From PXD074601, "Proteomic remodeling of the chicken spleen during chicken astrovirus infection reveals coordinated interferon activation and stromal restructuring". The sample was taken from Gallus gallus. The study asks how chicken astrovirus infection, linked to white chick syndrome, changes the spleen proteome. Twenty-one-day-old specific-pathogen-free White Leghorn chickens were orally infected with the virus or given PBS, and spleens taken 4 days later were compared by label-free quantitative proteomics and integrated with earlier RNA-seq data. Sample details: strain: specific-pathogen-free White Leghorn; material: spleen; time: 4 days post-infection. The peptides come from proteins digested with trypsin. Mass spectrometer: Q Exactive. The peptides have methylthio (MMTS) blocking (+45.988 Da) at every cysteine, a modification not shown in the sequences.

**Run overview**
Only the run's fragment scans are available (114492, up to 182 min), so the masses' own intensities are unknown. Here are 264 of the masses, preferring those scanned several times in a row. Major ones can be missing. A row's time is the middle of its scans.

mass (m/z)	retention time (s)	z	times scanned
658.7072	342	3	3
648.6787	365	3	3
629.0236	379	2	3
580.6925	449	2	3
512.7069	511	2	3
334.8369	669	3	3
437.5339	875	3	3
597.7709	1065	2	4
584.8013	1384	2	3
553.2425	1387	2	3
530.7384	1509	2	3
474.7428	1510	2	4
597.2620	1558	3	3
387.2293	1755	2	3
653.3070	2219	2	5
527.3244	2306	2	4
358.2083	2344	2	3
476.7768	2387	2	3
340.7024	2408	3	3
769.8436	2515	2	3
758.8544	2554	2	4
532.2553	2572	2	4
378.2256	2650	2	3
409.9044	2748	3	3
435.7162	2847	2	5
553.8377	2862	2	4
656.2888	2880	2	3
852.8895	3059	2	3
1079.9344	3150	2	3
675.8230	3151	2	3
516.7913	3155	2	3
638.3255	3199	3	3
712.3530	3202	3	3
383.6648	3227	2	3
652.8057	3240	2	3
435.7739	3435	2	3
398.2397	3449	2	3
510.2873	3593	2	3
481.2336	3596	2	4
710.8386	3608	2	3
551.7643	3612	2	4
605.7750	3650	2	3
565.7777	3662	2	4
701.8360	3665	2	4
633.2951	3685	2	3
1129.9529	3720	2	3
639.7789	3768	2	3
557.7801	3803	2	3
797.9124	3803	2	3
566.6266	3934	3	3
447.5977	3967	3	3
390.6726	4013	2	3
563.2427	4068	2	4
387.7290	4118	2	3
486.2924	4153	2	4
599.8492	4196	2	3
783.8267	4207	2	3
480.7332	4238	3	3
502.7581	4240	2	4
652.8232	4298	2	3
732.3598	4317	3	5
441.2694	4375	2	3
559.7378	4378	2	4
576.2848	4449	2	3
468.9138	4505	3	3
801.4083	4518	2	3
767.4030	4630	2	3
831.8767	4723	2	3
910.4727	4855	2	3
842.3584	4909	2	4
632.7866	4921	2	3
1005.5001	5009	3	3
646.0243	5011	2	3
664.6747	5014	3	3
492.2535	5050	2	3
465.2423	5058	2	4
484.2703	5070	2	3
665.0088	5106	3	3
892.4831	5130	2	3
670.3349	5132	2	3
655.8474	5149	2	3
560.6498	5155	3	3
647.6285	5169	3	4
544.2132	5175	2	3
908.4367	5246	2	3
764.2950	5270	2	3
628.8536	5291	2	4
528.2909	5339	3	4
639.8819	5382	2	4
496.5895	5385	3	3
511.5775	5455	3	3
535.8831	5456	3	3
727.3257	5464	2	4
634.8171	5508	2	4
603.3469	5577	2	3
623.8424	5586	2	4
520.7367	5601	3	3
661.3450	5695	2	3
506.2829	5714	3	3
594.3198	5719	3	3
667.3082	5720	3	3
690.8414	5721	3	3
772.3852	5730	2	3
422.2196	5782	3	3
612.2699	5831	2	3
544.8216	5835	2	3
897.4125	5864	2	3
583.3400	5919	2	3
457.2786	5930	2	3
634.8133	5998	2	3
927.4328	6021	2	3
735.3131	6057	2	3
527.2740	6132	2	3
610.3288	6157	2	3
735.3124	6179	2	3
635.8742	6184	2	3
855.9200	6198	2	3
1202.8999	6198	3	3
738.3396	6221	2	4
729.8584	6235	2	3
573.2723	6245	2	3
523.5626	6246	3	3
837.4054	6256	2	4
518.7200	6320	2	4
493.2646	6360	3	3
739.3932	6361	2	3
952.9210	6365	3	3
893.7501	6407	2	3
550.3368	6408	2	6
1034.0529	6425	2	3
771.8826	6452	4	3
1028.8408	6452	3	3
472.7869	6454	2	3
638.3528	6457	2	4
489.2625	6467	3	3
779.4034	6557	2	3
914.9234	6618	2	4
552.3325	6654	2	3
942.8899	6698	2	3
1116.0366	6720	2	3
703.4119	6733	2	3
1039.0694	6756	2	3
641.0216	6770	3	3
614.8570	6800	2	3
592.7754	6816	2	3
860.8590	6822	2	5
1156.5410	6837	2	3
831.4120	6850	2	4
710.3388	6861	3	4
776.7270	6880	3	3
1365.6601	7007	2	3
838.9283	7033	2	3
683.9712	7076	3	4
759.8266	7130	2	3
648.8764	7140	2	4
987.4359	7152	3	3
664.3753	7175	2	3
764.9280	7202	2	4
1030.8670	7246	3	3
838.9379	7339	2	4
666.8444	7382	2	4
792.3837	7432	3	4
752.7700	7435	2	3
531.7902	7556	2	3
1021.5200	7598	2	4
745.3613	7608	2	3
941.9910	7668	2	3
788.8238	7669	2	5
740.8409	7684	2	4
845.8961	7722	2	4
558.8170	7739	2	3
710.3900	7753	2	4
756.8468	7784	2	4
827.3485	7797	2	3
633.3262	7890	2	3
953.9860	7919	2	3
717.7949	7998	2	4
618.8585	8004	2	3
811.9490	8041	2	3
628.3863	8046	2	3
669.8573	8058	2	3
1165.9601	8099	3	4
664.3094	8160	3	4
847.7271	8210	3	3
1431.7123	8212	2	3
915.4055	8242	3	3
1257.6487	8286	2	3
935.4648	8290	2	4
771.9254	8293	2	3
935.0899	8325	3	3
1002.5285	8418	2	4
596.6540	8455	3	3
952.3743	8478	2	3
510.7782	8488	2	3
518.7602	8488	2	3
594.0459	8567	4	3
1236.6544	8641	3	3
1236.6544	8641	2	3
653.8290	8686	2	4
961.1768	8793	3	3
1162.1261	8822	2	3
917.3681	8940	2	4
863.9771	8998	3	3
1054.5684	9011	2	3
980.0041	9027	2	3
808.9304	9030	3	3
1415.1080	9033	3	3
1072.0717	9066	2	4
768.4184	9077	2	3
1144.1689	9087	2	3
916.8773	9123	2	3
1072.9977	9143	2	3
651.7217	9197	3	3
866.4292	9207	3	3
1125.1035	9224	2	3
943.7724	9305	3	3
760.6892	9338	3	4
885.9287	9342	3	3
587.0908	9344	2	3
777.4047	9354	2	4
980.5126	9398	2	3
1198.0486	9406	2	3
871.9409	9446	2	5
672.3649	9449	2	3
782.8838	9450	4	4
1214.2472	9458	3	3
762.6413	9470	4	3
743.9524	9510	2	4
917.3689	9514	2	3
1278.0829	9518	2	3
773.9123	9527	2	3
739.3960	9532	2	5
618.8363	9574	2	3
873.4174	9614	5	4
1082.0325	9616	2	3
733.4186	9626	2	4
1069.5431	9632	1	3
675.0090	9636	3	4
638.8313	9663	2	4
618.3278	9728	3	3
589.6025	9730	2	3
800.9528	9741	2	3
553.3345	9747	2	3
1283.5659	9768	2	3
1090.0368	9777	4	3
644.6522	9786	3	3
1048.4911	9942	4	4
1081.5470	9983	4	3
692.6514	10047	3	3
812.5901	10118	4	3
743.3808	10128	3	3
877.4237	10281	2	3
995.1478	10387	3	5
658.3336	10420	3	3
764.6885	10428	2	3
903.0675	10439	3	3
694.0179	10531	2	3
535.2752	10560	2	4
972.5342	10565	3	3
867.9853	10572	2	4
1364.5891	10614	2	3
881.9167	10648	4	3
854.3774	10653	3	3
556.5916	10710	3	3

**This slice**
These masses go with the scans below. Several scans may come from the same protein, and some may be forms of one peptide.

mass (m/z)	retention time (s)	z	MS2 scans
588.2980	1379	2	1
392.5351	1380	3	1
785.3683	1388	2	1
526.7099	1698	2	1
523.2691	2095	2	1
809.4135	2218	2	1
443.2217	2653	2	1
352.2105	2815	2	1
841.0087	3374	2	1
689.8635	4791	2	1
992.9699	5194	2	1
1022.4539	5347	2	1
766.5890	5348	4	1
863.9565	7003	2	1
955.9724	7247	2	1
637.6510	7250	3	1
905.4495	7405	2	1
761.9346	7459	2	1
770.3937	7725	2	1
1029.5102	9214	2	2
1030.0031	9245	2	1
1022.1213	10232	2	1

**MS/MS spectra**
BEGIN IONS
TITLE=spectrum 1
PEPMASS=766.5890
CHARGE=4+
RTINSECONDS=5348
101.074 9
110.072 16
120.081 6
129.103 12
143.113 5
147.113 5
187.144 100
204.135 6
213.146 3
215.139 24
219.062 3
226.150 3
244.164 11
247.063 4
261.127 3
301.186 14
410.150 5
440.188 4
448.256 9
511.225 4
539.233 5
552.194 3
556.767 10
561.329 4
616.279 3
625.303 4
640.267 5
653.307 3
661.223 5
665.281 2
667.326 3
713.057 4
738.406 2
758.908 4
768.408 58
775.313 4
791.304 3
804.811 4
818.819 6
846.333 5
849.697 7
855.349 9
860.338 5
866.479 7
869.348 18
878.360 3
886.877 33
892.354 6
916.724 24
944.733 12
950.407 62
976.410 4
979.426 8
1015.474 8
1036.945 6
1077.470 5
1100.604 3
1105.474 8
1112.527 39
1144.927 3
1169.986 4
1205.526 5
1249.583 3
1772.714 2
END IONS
Candidate sequences:
#1 TLTSGGHAEHDGKPYCNHPCYAALFGPK: 99%
Source protein: Cysteine rich protein 1 (CRIP1, A0A8V0YKN7)
Peak labels:
a2: 187.144
y26+++: 950.407
y10: 1112.527
y15++: 886.877
y25+++: 916.724
b2: 215.139
imm H: 110.072
y3: 301.186
y1-H2O: 129.103
y2: 244.164
y10++: 556.767
y4: 448.256
y19++: 1105.474
y17++: 979.426
y9: 1015.474
y8: 866.479
y22+++: 849.697
imm F: 120.081
y18++: 1036.945
int. PYCNH: 661.223
y21++: 1205.526
y1: 147.113
y20++: 1169.986
y11++: 625.303
y26++++: 713.057
b18++: 976.410
int. PCYAA: 552.194
y11: 1249.583
y15-NH3++: 878.360
int. PCYAAL: 665.281

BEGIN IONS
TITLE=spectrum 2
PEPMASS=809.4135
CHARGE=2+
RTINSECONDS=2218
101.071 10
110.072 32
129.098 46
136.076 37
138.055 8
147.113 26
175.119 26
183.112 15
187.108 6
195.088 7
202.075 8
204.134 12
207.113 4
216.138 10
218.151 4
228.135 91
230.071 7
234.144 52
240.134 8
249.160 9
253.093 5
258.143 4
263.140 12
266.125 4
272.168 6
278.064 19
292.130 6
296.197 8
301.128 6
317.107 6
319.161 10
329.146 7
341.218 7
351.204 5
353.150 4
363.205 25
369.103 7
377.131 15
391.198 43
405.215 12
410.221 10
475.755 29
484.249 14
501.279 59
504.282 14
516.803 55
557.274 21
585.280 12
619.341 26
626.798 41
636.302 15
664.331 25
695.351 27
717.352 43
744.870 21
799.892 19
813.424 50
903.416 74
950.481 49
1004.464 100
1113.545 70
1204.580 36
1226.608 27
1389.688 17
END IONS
Candidate sequences:
#1 GAVYIYHGHGNTISK isolated at M+1: 99%
Source protein: Alpha1 integrin (O42094)
Peak labels:
b3: 228.135
y10: 1113.545
y2: 234.144
y8: 813.424
y9: 950.481
b4: 391.198
b12-H2O++: 626.798
imm Y: 136.076
imm H: 110.072
y12++: 695.351
y6: 619.341
y1: 147.113
a4: 363.205
y10++: 557.274
y12: 1389.688
b5: 504.282
b11++: 585.280
int. VY: 263.140
a2: 101.071
y2-H2O: 216.138
int. HG: 195.088
int. YH: 301.128

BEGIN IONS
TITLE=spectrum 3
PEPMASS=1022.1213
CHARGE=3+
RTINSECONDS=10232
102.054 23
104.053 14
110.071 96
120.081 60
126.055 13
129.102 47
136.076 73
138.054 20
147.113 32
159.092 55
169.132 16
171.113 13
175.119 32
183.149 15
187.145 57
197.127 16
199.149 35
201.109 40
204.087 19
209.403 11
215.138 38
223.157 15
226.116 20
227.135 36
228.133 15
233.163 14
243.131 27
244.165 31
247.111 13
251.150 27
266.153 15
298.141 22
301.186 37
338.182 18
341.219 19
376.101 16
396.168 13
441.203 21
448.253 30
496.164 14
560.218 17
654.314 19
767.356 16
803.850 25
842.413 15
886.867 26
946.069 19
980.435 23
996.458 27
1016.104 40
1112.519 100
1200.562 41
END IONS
Candidate sequences:
#1 TLTSGGHAEHDGKPYCNHPCYAALFGPK isolated at M+1: 90%
Source protein: Cysteine rich protein 1 (CRIP1, A0A8V0YKN7)
Peak labels:
y10: 1112.519
imm H: 110.071
imm Y: 136.076
imm F: 120.081
a2: 187.145
y1-H2O: 129.102
parent-NH3+++: 1016.104
b2: 215.138
y3: 301.186
y2-NH3: 227.135
y1: 147.113
y2: 244.165
y4: 448.253
y15++: 886.867
imm E: 102.054
b7: 654.314
b2-H2O: 197.127
b15-H2O++: 767.356

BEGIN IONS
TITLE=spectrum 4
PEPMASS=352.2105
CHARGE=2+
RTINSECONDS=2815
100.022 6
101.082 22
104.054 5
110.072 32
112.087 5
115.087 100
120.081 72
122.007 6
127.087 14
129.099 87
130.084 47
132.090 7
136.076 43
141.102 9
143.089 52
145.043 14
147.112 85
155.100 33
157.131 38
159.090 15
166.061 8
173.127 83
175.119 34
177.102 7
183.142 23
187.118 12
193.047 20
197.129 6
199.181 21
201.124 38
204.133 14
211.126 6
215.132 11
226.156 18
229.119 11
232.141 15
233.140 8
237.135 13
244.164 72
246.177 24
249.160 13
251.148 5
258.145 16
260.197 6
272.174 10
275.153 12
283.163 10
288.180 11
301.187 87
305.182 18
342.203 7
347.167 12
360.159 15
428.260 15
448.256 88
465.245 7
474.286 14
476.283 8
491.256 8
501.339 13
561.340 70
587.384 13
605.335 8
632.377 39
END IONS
Compared with scan 1, this peptide measures about 2359.92 Da lighter. Recurring here: scan 1's y1, y2, y3 and y4.
Candidate sequences:
#1 AALFGPK: 99%
Source protein: Cysteine rich protein 1 (CRIP1, A0A8V0YKN7)
Peak labels:
a2: 115.087
y4: 448.256
y3: 301.187
y1: 147.112
y2: 244.164
imm F: 120.081
y5: 561.340
y6: 632.377
y2-H2O: 226.156

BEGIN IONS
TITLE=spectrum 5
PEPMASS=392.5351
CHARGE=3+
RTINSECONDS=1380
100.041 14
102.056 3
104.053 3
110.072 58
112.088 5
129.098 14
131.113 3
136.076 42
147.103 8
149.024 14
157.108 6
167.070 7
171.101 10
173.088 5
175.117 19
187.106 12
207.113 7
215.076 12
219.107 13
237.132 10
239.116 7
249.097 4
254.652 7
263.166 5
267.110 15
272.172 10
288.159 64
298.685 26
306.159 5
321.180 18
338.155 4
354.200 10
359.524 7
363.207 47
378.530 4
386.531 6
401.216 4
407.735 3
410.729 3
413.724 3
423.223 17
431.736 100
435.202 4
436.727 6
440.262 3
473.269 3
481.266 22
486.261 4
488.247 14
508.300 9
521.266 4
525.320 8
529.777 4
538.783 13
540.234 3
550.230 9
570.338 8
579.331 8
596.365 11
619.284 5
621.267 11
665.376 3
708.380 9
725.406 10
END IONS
Candidate sequences:
#1 [Acetyl]-GDVHEAPRPR: 99%
Source protein: Replication protein A 14 kDa subunit (RPA3, E1C4C7)
Peak labels:
y7++: 431.736
y7+++: 288.159
imm H: 110.072
y6++: 363.207
y5++: 298.685
y8++: 481.266
y1: 175.117
y8+++: 321.180
y7-NH3++: 423.223
int. HE: 267.110
b1: 100.041
y9++: 538.783
y5: 596.365
y2: 272.172
y6: 725.406
int. VH: 237.132
y6-H2O++: 354.200
y6-NH3: 708.380
y4-NH3: 508.300
y5-NH3: 579.331
y4: 525.320
y9+++: 359.524
y4-NH3++: 254.652
int. HE-CO: 239.116
parent-H2O+++: 386.531
y1-H2O: 157.108
y4++: 263.166
imm R-NH3: 112.088
int. HE-H2O: 249.097
y9-H2O++: 529.777
int. HEAP: 435.202
imm E: 102.056

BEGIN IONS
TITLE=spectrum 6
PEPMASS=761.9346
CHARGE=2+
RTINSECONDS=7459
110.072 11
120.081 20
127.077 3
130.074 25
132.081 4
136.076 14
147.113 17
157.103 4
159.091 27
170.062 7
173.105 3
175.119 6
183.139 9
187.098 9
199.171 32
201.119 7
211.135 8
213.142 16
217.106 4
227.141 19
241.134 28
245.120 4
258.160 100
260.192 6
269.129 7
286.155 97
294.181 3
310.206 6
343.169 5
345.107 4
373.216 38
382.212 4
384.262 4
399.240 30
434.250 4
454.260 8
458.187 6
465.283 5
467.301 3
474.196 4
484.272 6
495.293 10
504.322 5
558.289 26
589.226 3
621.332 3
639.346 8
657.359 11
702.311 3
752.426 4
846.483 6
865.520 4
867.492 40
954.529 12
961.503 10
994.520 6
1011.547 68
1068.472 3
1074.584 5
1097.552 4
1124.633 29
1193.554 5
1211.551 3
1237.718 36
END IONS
Candidate sequences:
#1 WVLIGSPLVGQPEK: 99%
Source protein: Alpha1 integrin (O42094)
Peak labels:
a2: 258.160
b2: 286.155
y10: 1011.547
y8: 867.492
y12: 1237.718
b3: 399.240
y11: 1124.633
imm W: 159.091
y5: 558.289
y1: 147.113
y9: 954.529
y6: 657.359
int. PLVGQ: 495.293
y6-H2O: 639.346
y10-NH3: 994.520
y7-H2O: 752.426
int. VGQP: 382.212
y8++: 434.250

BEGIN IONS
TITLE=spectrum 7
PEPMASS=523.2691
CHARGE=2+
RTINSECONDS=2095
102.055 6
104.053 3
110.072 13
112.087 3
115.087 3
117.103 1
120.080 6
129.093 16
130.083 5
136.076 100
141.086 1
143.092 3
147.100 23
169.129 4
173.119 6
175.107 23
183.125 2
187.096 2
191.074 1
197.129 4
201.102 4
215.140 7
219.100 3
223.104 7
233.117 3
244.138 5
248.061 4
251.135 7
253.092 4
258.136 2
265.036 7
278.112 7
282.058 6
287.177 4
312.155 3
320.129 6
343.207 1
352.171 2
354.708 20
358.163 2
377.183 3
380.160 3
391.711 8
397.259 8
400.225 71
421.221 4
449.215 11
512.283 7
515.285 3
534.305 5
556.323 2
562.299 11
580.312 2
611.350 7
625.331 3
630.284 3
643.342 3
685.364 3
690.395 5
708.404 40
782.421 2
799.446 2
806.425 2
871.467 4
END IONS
Candidate sequences:
#1 SSYPVDHLK: 99%
Source protein: Alpha1 integrin (O42094)
Peak labels:
imm Y: 136.076
y6: 708.404
y6++: 354.708
imm H: 110.072
int. PVDH: 449.215
int. PVDHL: 562.299
y3: 397.259
y5: 611.350
y4: 512.283
b3-H2O: 320.129
y6-H2O: 690.395
y7: 871.467
int. PVD: 312.155

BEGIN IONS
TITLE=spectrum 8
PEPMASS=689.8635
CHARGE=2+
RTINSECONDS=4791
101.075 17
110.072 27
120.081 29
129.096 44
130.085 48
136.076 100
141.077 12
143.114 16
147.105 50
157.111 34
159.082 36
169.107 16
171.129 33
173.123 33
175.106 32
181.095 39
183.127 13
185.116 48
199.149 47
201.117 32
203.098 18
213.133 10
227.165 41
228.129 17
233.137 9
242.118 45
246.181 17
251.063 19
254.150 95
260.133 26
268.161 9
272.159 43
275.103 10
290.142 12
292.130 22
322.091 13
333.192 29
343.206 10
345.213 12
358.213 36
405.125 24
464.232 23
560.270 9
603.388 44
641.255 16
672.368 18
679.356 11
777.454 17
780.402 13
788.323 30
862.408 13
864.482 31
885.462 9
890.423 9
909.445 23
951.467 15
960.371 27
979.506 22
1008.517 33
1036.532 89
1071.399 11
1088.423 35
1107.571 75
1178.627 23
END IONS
Candidate sequences:
#1 ASIAGDSSSPFIVK: 99%
Source protein: Alpha1 integrin (O42094)
Peak labels:
b3-H2O: 254.150
y10: 1036.532
y11: 1107.571
y1-NH3: 130.085
y5: 603.388
b3: 272.159
int. PFI: 358.213
y8: 864.482
imm F: 120.081
y9: 979.506
y7: 777.454
y2: 246.181
Another precursor seems to contribute: TTGIVETHFTFK (2+, m/z 690.86): y5 679.356, y6 780.402, y7 909.445, y8 1008.517, y10 1178.627

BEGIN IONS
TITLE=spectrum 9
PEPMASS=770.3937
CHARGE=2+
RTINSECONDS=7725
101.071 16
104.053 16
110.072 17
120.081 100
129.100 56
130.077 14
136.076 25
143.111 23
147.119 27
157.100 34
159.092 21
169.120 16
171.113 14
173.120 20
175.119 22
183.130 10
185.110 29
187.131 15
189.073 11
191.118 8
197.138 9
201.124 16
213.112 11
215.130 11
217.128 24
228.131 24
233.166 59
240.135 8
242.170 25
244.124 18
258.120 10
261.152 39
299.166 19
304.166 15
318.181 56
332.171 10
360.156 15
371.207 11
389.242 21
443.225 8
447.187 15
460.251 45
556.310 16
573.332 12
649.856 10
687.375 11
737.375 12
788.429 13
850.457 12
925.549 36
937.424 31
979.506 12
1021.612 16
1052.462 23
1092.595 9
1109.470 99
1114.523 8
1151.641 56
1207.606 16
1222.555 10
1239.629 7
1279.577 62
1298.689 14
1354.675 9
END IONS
Candidate sequences:
#1 SPFDLELYNEALK isolated at M+1: 85%
Source protein: Replication protein A 14 kDa subunit (RPA3, E1C4C7)
Peak labels:
imm F: 120.081
b11: 1279.577
y1-H2O: 129.100
a2: 157.100
imm Y: 136.076
y5-H2O: 556.310
y10: 1207.606
a3: 304.166
b4: 447.187
int. PFD: 360.156
y6: 737.375
y8: 979.506
y7: 850.457
y9: 1092.595
y11: 1354.675

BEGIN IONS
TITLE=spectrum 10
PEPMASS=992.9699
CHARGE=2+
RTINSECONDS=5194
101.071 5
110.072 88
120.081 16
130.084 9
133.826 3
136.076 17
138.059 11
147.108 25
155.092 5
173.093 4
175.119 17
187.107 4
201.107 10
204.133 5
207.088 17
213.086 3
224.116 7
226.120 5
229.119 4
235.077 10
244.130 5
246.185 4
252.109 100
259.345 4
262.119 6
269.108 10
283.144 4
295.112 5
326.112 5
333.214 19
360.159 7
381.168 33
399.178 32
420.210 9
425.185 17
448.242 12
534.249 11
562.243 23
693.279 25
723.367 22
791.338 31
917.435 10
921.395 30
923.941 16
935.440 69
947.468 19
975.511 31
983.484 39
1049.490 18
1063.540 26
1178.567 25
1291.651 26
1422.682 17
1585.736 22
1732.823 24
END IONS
Candidate sequences:
#1 HNFYMLDKPDFQDSVK isolated at M+1: 99%
Source protein: Alpha1 integrin (O42094)
Peak labels:
b2: 252.109
imm H: 110.072
y8: 935.440
b3-H2O: 381.168
b3: 399.178
b7: 921.395
y11: 1291.651
y9: 1063.540
y10: 1178.567
b5: 693.279
y14: 1732.823
b4: 562.243
y13: 1585.736
y6: 723.367
y3: 333.214
b8: 1049.490
y12: 1422.682
int. NFY: 425.185
imm Y: 136.076
y15++: 923.941
imm F: 120.081
y4: 448.242
a4: 534.249
y8-H2O: 917.435
y1-NH3: 130.084
int. MLD: 360.159
a2: 224.116
int. NF: 262.119
int. YM: 295.112
imm Q: 101.071
int. DK: 244.130
y2: 246.185
int. LD: 229.119
int. SV: 187.107
int. PD: 213.086

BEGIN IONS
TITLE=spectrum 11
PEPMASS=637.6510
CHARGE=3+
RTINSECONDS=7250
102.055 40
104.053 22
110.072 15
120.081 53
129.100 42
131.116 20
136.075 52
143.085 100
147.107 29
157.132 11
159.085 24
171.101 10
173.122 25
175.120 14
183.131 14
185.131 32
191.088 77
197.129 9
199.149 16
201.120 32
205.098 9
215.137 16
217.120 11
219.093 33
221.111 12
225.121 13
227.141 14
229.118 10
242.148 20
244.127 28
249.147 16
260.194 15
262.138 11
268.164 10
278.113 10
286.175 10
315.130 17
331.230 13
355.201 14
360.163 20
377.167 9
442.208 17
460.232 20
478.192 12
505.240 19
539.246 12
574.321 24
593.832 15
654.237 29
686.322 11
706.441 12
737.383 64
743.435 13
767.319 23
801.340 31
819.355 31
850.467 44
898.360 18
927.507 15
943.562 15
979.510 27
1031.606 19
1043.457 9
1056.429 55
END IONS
Candidate sequences:
#1 EDKSPFDLELYNEALK: 90%
Source protein: Replication protein A 14 kDa subunit (RPA3, E1C4C7)
Peak labels:
y6: 737.383
imm F: 120.081
imm Y: 136.075
y7: 850.467
a1: 102.055
b7-H2O: 801.340
b7: 819.355
y8: 979.510
y5: 574.321
int. NEA: 315.130
y2: 260.194
y3: 331.230
int. YNEA: 478.192
b5-H2O: 539.246
b6-H2O: 686.322
b9-H2O: 1043.457

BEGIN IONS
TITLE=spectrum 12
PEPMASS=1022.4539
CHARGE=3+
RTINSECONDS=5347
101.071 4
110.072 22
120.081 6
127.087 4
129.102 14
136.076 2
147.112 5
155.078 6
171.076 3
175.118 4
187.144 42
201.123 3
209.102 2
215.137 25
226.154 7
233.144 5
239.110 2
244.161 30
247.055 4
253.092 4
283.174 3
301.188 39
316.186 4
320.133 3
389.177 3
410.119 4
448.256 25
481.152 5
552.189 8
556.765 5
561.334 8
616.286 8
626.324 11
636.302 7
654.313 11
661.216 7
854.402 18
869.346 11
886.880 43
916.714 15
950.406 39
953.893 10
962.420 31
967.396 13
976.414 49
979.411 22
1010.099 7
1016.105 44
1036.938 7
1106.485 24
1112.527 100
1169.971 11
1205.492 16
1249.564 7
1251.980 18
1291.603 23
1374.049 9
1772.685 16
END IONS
Candidate sequences:
#1 TLTSGGHAEHDGKPYCNHPCYAALFGPK isolated at M+2: 99%
Source protein: Cysteine rich protein 1 (CRIP1, A0A8V0YKN7)
Peak labels:
y10: 1112.527
b18++: 976.414
parent-NH3+++: 1016.105
y15++: 886.880
a2: 187.144
y3: 301.188
y26+++: 950.406
y2: 244.161
y4: 448.256
b2: 215.137
b11: 1106.485
b13: 1291.603
imm H: 110.072
b9: 854.402
y21++: 1205.492
y25+++: 916.714
y1-H2O: 129.102
b18-H2O++: 967.396
a7: 626.324
b7: 654.313
int. PCYAA: 552.189
y5: 561.334
int. PYCNH: 661.216
y11: 1249.564
y18++: 1036.938
b7-H2O: 636.302
y2-H2O: 226.154
imm F: 120.081
y1: 147.112
y10++: 556.765
int. PCYA: 481.152
int. PYC: 410.119
int. HD: 253.092
int. PC: 247.055
b3: 316.186
y3-H2O: 283.174
imm Y: 136.076
int. HA: 209.102

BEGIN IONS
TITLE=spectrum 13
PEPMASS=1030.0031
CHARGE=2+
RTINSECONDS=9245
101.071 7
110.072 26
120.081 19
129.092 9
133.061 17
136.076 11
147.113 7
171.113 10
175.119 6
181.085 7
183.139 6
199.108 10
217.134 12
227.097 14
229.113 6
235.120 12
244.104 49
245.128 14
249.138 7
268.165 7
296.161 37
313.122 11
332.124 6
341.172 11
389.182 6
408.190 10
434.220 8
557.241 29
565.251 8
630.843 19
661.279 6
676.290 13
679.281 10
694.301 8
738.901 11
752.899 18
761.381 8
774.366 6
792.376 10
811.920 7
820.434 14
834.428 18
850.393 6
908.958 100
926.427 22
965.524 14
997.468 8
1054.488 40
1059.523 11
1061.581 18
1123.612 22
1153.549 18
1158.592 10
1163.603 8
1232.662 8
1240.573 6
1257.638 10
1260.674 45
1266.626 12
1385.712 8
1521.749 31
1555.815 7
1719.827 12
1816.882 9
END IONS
Candidate sequences:
#1 DSFTDLLLVGAPTYMGTEK isolated at M+1: 90%
Source protein: Alpha1 integrin (O42094)
Peak labels:
y10: 1054.488
y8: 926.427
imm F: 120.081
y11: 1153.549
y12: 1266.626
imm Y: 136.076
b7: 792.376
b6: 679.281
y4: 434.220
y9: 997.468
y1: 147.113
b6-H2O: 661.279
b7-H2O: 774.366
b3-H2O: 332.124

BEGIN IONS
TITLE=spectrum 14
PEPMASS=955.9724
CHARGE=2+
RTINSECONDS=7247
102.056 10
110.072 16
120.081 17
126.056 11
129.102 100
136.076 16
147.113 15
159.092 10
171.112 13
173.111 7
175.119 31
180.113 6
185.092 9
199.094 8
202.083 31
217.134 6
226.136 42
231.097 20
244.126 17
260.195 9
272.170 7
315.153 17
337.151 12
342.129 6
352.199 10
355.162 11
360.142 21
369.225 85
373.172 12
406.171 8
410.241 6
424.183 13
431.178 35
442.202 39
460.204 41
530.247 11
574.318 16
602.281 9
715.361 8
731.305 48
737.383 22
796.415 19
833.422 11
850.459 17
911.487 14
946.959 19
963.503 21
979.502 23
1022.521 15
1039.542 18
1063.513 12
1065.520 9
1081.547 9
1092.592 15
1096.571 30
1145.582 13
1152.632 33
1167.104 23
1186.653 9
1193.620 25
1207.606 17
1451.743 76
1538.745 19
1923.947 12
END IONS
The same neutral mass as scan 11, at another charge and at about the same time. Shared peaks include scan 11's y2, y5, y6, y7 and y8.
Candidate sequences:
#1 EDKSPFDLELYNEALK: 99%
Source protein: Replication protein A 14 kDa subunit (RPA3, E1C4C7)
Peak labels:
y1-H2O: 129.102
y12: 1451.743
b4: 460.204
y8: 979.502
y6: 737.383
parent-H2O++: 946.959
y10: 1207.606
y7: 850.459
imm F: 120.081
y5: 574.318
imm Y: 136.076
y9: 1092.592
y1: 147.113
b3: 373.172
b3-H2O: 355.162
a1: 102.056
y2: 260.195
int. PFDLE: 602.281
int. PFDLEL: 715.361
Another precursor seems to contribute: TEEAVPSPKPEVMNTVLQNSDLLPPR (3+, m/z 954.50): y1 175.119, b2 231.097, y2 272.170, b3 360.142, y3 369.225, b4 431.178, b5 530.247, y8 911.487, y10 1152.632

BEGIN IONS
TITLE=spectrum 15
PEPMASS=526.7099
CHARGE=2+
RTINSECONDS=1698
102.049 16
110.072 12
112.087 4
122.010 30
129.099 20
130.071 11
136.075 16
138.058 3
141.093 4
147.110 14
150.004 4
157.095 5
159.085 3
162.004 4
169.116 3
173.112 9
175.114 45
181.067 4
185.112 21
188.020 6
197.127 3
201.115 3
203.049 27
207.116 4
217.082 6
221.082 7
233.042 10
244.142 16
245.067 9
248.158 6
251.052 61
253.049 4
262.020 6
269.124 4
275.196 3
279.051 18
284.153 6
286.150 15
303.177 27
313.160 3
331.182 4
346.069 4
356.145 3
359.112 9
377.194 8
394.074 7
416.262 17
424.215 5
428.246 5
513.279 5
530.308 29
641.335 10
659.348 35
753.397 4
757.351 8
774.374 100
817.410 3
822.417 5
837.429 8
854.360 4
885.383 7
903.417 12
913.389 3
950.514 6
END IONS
Candidate sequences:
#1 CEDENIQR: 99%
Source protein: Alpha1 integrin (O42094)
Peak labels:
y6: 774.374
a2: 251.052
y5: 659.348
a1: 122.010
y4: 530.308
y2: 303.177
y3: 416.262
y2-NH3: 286.150
y7: 903.417
y5-H2O: 641.335
y6-NH3: 757.351
b3: 394.074
y4-NH3: 513.279
imm R-NH3: 112.087

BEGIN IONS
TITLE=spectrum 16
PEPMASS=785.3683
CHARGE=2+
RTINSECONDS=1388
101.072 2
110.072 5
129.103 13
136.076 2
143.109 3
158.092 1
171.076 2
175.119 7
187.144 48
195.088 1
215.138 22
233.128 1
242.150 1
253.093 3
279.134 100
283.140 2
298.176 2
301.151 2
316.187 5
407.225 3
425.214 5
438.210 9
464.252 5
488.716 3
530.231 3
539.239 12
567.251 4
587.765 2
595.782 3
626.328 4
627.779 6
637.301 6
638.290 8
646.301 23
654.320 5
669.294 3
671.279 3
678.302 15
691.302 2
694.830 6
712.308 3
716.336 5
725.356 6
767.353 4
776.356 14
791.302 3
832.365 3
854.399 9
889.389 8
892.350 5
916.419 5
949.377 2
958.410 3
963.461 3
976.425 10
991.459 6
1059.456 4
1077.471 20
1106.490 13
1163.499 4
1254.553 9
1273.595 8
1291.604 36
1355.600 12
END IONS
Candidate sequences:
#1 TLTSGGHAEHDGKPY: 99%
Source protein: Cysteine rich protein 1 (CRIP1, A0A8V0YKN7)
Peak labels:
y2: 279.134
a2: 187.144
b13: 1291.604
b13++: 646.301
b2: 215.138
y13++: 678.302
parent-H2O++: 776.356
b11: 1106.490
y13: 1355.600
int. HDGK: 438.210
b9: 854.399
y12: 1254.553
b13-H2O: 1273.595
b8: 725.356
b13-H2O++: 637.301
b10: 991.459
b14++: 694.830
y12++: 627.779
imm H: 110.072
b7: 654.320
y6: 716.336
b3: 316.187
y4: 464.252
y8: 916.419
b12: 1163.499
a7: 626.328
y3: 407.225
int. HD: 253.093
a10: 963.461
y13-H2O++: 669.294
b3-H2O: 298.176
imm Y: 136.076
int. DGK: 301.151
int. GH: 195.088

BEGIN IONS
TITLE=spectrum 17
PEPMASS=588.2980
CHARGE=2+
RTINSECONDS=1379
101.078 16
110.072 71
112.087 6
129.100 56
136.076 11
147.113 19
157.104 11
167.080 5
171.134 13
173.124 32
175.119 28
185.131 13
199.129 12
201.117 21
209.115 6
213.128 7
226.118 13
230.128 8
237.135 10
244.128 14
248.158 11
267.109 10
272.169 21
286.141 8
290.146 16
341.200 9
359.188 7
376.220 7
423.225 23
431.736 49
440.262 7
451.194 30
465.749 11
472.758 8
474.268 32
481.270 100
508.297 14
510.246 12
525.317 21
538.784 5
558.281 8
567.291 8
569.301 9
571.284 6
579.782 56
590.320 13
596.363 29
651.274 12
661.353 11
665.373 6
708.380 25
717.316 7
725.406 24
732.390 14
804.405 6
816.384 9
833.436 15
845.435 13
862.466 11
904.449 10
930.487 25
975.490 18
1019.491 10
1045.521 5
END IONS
The same neutral mass as scan 5, at another charge and at about the same time. The peaks in common include scan 5's y1, y2, y5, y6, y7++, y8++ and y9++.
Candidate sequences:
#1 [Acetyl]-GDVHEAPRPR: 99%
Source protein: Replication protein A 14 kDa subunit (RPA3, E1C4C7)
Peak labels:
y8++: 481.270
imm H: 110.072
parent-NH3++: 579.782
y7++: 431.736
b4: 451.194
y5: 596.363
y1: 175.119
y6-NH3: 708.380
y6: 725.406
y7-NH3++: 423.225
y2: 272.169
y4-NH3: 508.297
y7-NH3: 845.435
b6: 651.274
y7: 862.466
int. HE: 267.109
int. VH: 237.135
y8-NH3++: 472.758
a3: 286.141
imm R-NH3: 112.087
y9++: 538.784

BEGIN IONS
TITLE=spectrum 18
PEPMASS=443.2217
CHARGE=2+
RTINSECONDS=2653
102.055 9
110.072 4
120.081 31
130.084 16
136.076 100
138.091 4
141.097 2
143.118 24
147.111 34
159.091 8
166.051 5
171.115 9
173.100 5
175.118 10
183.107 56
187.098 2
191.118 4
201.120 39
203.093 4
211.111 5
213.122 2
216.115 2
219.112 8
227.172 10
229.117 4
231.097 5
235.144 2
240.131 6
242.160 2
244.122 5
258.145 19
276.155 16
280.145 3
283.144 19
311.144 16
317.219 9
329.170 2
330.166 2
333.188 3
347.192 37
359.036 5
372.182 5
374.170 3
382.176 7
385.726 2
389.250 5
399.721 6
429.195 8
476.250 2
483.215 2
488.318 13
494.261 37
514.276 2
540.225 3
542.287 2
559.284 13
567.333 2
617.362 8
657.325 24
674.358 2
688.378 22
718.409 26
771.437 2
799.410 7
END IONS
Candidate sequences:
#1 EVYFAEK: 98%
Source protein: Cysteine rich protein 1 (CRIP1, A0A8V0YKN7)
Peak labels:
imm Y: 136.076
a2: 201.120
y3: 347.192
y4: 494.261
y1: 147.111
imm F: 120.081
y5: 657.325
y2-H2O: 258.145
y1-NH3: 130.084
y2: 276.155
a1: 102.055
int. FA: 219.112
int. YFA: 382.176
b2-H2O: 211.111
b2: 229.117
int. FA-CO: 191.118
b3-H2O: 374.170
y3-NH3: 330.166
y4-H2O: 476.250
y5++: 329.170

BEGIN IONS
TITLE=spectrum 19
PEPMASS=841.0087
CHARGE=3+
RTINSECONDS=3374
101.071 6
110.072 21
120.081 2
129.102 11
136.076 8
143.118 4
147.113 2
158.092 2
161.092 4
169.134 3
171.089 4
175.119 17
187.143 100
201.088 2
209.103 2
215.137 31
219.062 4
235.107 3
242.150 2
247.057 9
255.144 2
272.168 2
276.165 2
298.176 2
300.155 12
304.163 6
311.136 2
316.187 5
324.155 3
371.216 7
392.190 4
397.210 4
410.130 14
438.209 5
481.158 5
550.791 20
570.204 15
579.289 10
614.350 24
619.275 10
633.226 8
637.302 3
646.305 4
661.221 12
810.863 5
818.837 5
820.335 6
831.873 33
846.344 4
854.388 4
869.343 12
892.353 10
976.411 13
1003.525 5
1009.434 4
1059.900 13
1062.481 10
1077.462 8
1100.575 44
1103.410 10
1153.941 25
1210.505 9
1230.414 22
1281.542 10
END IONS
Against scan 1, this peptide measures about 542.32 Da lighter. Recurring here: scan 1's b2 and b18++. Moved by the same mass: scan 1's y8 to 324.155 (y3 here), y10 to 570.204 (y5 here).
Candidate sequences:
#1 TLTSGGHAEHDGKPYCNHPCYAA: 90%
Source protein: Cysteine rich protein 1 (CRIP1, A0A8V0YKN7)
Peak labels:
a2: 187.143
b2: 215.137
y21++: 1153.941
y10: 1230.414
imm H: 110.072
y5: 570.204
y19++: 1059.900
b18++: 976.411
int. PYCNH: 661.221
y20++: 1103.410
y22++: 1210.505
int. PC: 247.057
imm Y: 136.076
b3: 316.187
int. PCYA: 481.158
int. HDGK: 438.209
int. PC-CO: 219.062
b13++: 646.305
y2: 161.092
b9: 854.388
b13-H2O++: 637.302
int. YA: 235.107
y3: 324.155
int. AE: 201.088
b3-H2O: 298.176
int. HA: 209.103

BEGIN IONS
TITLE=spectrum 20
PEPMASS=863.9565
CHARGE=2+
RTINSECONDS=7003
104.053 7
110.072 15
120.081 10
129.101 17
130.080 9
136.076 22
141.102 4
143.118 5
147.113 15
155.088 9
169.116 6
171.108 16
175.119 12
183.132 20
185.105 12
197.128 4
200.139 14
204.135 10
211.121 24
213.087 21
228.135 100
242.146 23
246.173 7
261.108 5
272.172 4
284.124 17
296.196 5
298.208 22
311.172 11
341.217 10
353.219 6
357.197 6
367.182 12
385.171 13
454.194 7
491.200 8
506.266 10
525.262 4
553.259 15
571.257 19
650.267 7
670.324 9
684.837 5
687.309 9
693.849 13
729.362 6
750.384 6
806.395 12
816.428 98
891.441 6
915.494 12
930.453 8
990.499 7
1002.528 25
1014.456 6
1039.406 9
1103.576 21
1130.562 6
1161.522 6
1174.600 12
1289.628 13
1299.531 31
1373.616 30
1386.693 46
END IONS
Candidate sequences:
#1 LNLPDATSVPNVMEVK: 99%
Source protein: Alpha1 integrin (O42094)
Peak labels:
b2: 228.135
y7: 816.428
y13: 1386.693
y9: 1002.528
y10: 1103.576
int. PD: 213.087
int. PNVME: 571.257
int. PDA: 284.124
y1-H2O: 129.101
y1: 147.113
a2: 200.139
y13++: 693.849
y12: 1289.628
int. PDAT: 385.171
y11: 1174.600
y8: 915.494
int. VPN: 311.172
y4: 506.266
b3: 341.217
int. PNVMEV: 670.324
imm M: 104.053
y14++: 750.384
y13-H2O++: 684.837
int. VP: 197.128

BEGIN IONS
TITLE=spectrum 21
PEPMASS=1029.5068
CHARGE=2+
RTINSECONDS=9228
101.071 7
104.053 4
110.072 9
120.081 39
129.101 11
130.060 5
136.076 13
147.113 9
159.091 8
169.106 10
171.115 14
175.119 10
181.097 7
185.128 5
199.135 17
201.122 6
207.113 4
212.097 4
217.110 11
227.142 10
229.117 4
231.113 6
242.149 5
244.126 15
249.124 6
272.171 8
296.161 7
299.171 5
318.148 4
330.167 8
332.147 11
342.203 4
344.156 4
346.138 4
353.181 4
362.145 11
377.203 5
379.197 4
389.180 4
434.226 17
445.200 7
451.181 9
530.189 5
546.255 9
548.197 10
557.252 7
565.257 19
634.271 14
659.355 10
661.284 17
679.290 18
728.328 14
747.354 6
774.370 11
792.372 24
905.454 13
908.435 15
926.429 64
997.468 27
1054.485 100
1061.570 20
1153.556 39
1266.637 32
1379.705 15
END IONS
Candidate sequences:
#1 DSFTDLLLVGAPTYMGTEK: 99%
Source protein: Alpha1 integrin (O42094)
Peak labels:
y10: 1054.485
y8: 926.429
imm F: 120.081
y11: 1153.556
y12: 1266.637
y9: 997.468
b7: 792.372
y5: 565.257
b6: 679.290
b6-H2O: 661.284
y4: 434.226
y13: 1379.705
y6: 728.328
b8: 905.454
imm Y: 136.076
y1-H2O: 129.101
b7-H2O: 774.370
b5-H2O: 548.197
y1: 147.113
b4: 451.181
int. TDL: 330.167
int. FT-H2O: 231.113
int. DL-CO: 201.122
int. FT: 249.124
y3: 377.203
int. DLL: 342.203
imm M: 104.053
int. DL: 229.117

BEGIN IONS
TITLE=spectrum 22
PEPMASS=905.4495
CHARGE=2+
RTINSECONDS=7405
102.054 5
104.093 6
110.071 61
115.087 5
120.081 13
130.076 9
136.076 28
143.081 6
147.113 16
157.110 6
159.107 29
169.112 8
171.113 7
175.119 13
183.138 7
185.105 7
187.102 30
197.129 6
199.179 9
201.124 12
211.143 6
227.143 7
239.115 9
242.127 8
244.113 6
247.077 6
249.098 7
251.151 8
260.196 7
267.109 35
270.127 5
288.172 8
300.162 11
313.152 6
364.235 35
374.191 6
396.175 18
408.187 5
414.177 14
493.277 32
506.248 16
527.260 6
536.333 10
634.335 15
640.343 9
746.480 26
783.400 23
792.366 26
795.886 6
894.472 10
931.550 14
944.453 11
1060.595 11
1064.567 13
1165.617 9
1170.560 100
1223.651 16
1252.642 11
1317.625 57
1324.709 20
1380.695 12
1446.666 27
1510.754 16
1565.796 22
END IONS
Candidate sequences:
#1 IIHEFPEYFPFGTGR: 99%
Source protein: Replication protein A 14 kDa subunit (RPA3, E1C4C7)
Peak labels:
y10: 1170.560
imm H: 110.071
y11: 1317.625
int. HE: 267.109
b3: 364.235
b4: 493.277
imm Y: 136.076
y12: 1446.666
y13++: 792.366
b8-H2O++: 506.248
y6: 634.335
int. HEF: 414.177
imm F: 120.081
y1: 175.119
y8: 944.453
int. HE-CO: 239.115
a2: 199.179
b5: 640.343
int. IH: 251.151
int. HE-H2O: 249.098
int. IHEF: 527.260
y1-H2O: 157.110
imm E: 102.054

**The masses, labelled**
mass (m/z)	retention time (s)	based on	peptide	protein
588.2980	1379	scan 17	[Acetyl]-GDVHEAPRPR	RPA3
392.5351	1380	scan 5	[Acetyl]-GDVHEAPRPR	RPA3
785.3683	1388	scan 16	TLTSGGHAEHDGKPY	CRIP1
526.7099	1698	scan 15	CEDENIQR	Alpha1 integrin (O42094)
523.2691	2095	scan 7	SSYPVDHLK	Alpha1 integrin (O42094)
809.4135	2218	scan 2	GAVYIYHGHGNTISK isolated at M+1	Alpha1 integrin (O42094)
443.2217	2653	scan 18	EVYFAEK	CRIP1
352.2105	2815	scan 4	AALFGPK	CRIP1
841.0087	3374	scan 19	TLTSGGHAEHDGKPYCNHPCYAA	CRIP1
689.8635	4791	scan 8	ASIAGDSSSPFIVK	Alpha1 integrin (O42094)
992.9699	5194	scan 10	HNFYMLDKPDFQDSVK isolated at M+1	Alpha1 integrin (O42094)
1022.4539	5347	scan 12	TLTSGGHAEHDGKPYCNHPCYAALFGPK isolated at M+2	CRIP1
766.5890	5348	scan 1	TLTSGGHAEHDGKPYCNHPCYAALFGPK	CRIP1
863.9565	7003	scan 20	LNLPDATSVPNVMEVK	Alpha1 integrin (O42094)
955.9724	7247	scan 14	EDKSPFDLELYNEALK	RPA3
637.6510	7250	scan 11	EDKSPFDLELYNEALK	RPA3
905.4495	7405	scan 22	IIHEFPEYFPFGTGR	RPA3
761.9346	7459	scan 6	WVLIGSPLVGQPEK	Alpha1 integrin (O42094)
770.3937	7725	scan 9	SPFDLELYNEALK isolated at M+1	RPA3
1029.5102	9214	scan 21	DSFTDLLLVGAPTYMGTEK	Alpha1 integrin (O42094)
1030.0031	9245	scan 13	DSFTDLLLVGAPTYMGTEK isolated at M+1	Alpha1 integrin (O42094)
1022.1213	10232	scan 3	TLTSGGHAEHDGKPYCNHPCYAALFGPK isolated at M+1	CRIP1

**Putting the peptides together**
- Scans 1, 3, 4, 12, 16, 18 and 19: 5 peptides of Cysteine rich protein 1 (CRIP1, A0A8V0YKN7). These scans cover residues 10-16 and 37-64 of its 78 residues.
- Scans 2, 6, 7, 8, 10, 13, 15, 20 and 21: 8 peptides of Alpha1 integrin (O42094). These scans cover residues 50-63, 84-99, 287-294, 491-509, 589-603, 746-761, 811-824 and 1023-1031 of its 1171 residues.
- Scans 5, 9, 11, 14, 17 and 22: 4 peptides of Replication protein A 14 kDa subunit (RPA3, E1C4C7). These scans cover residues 2-11 and 89-119 of its 121 residues.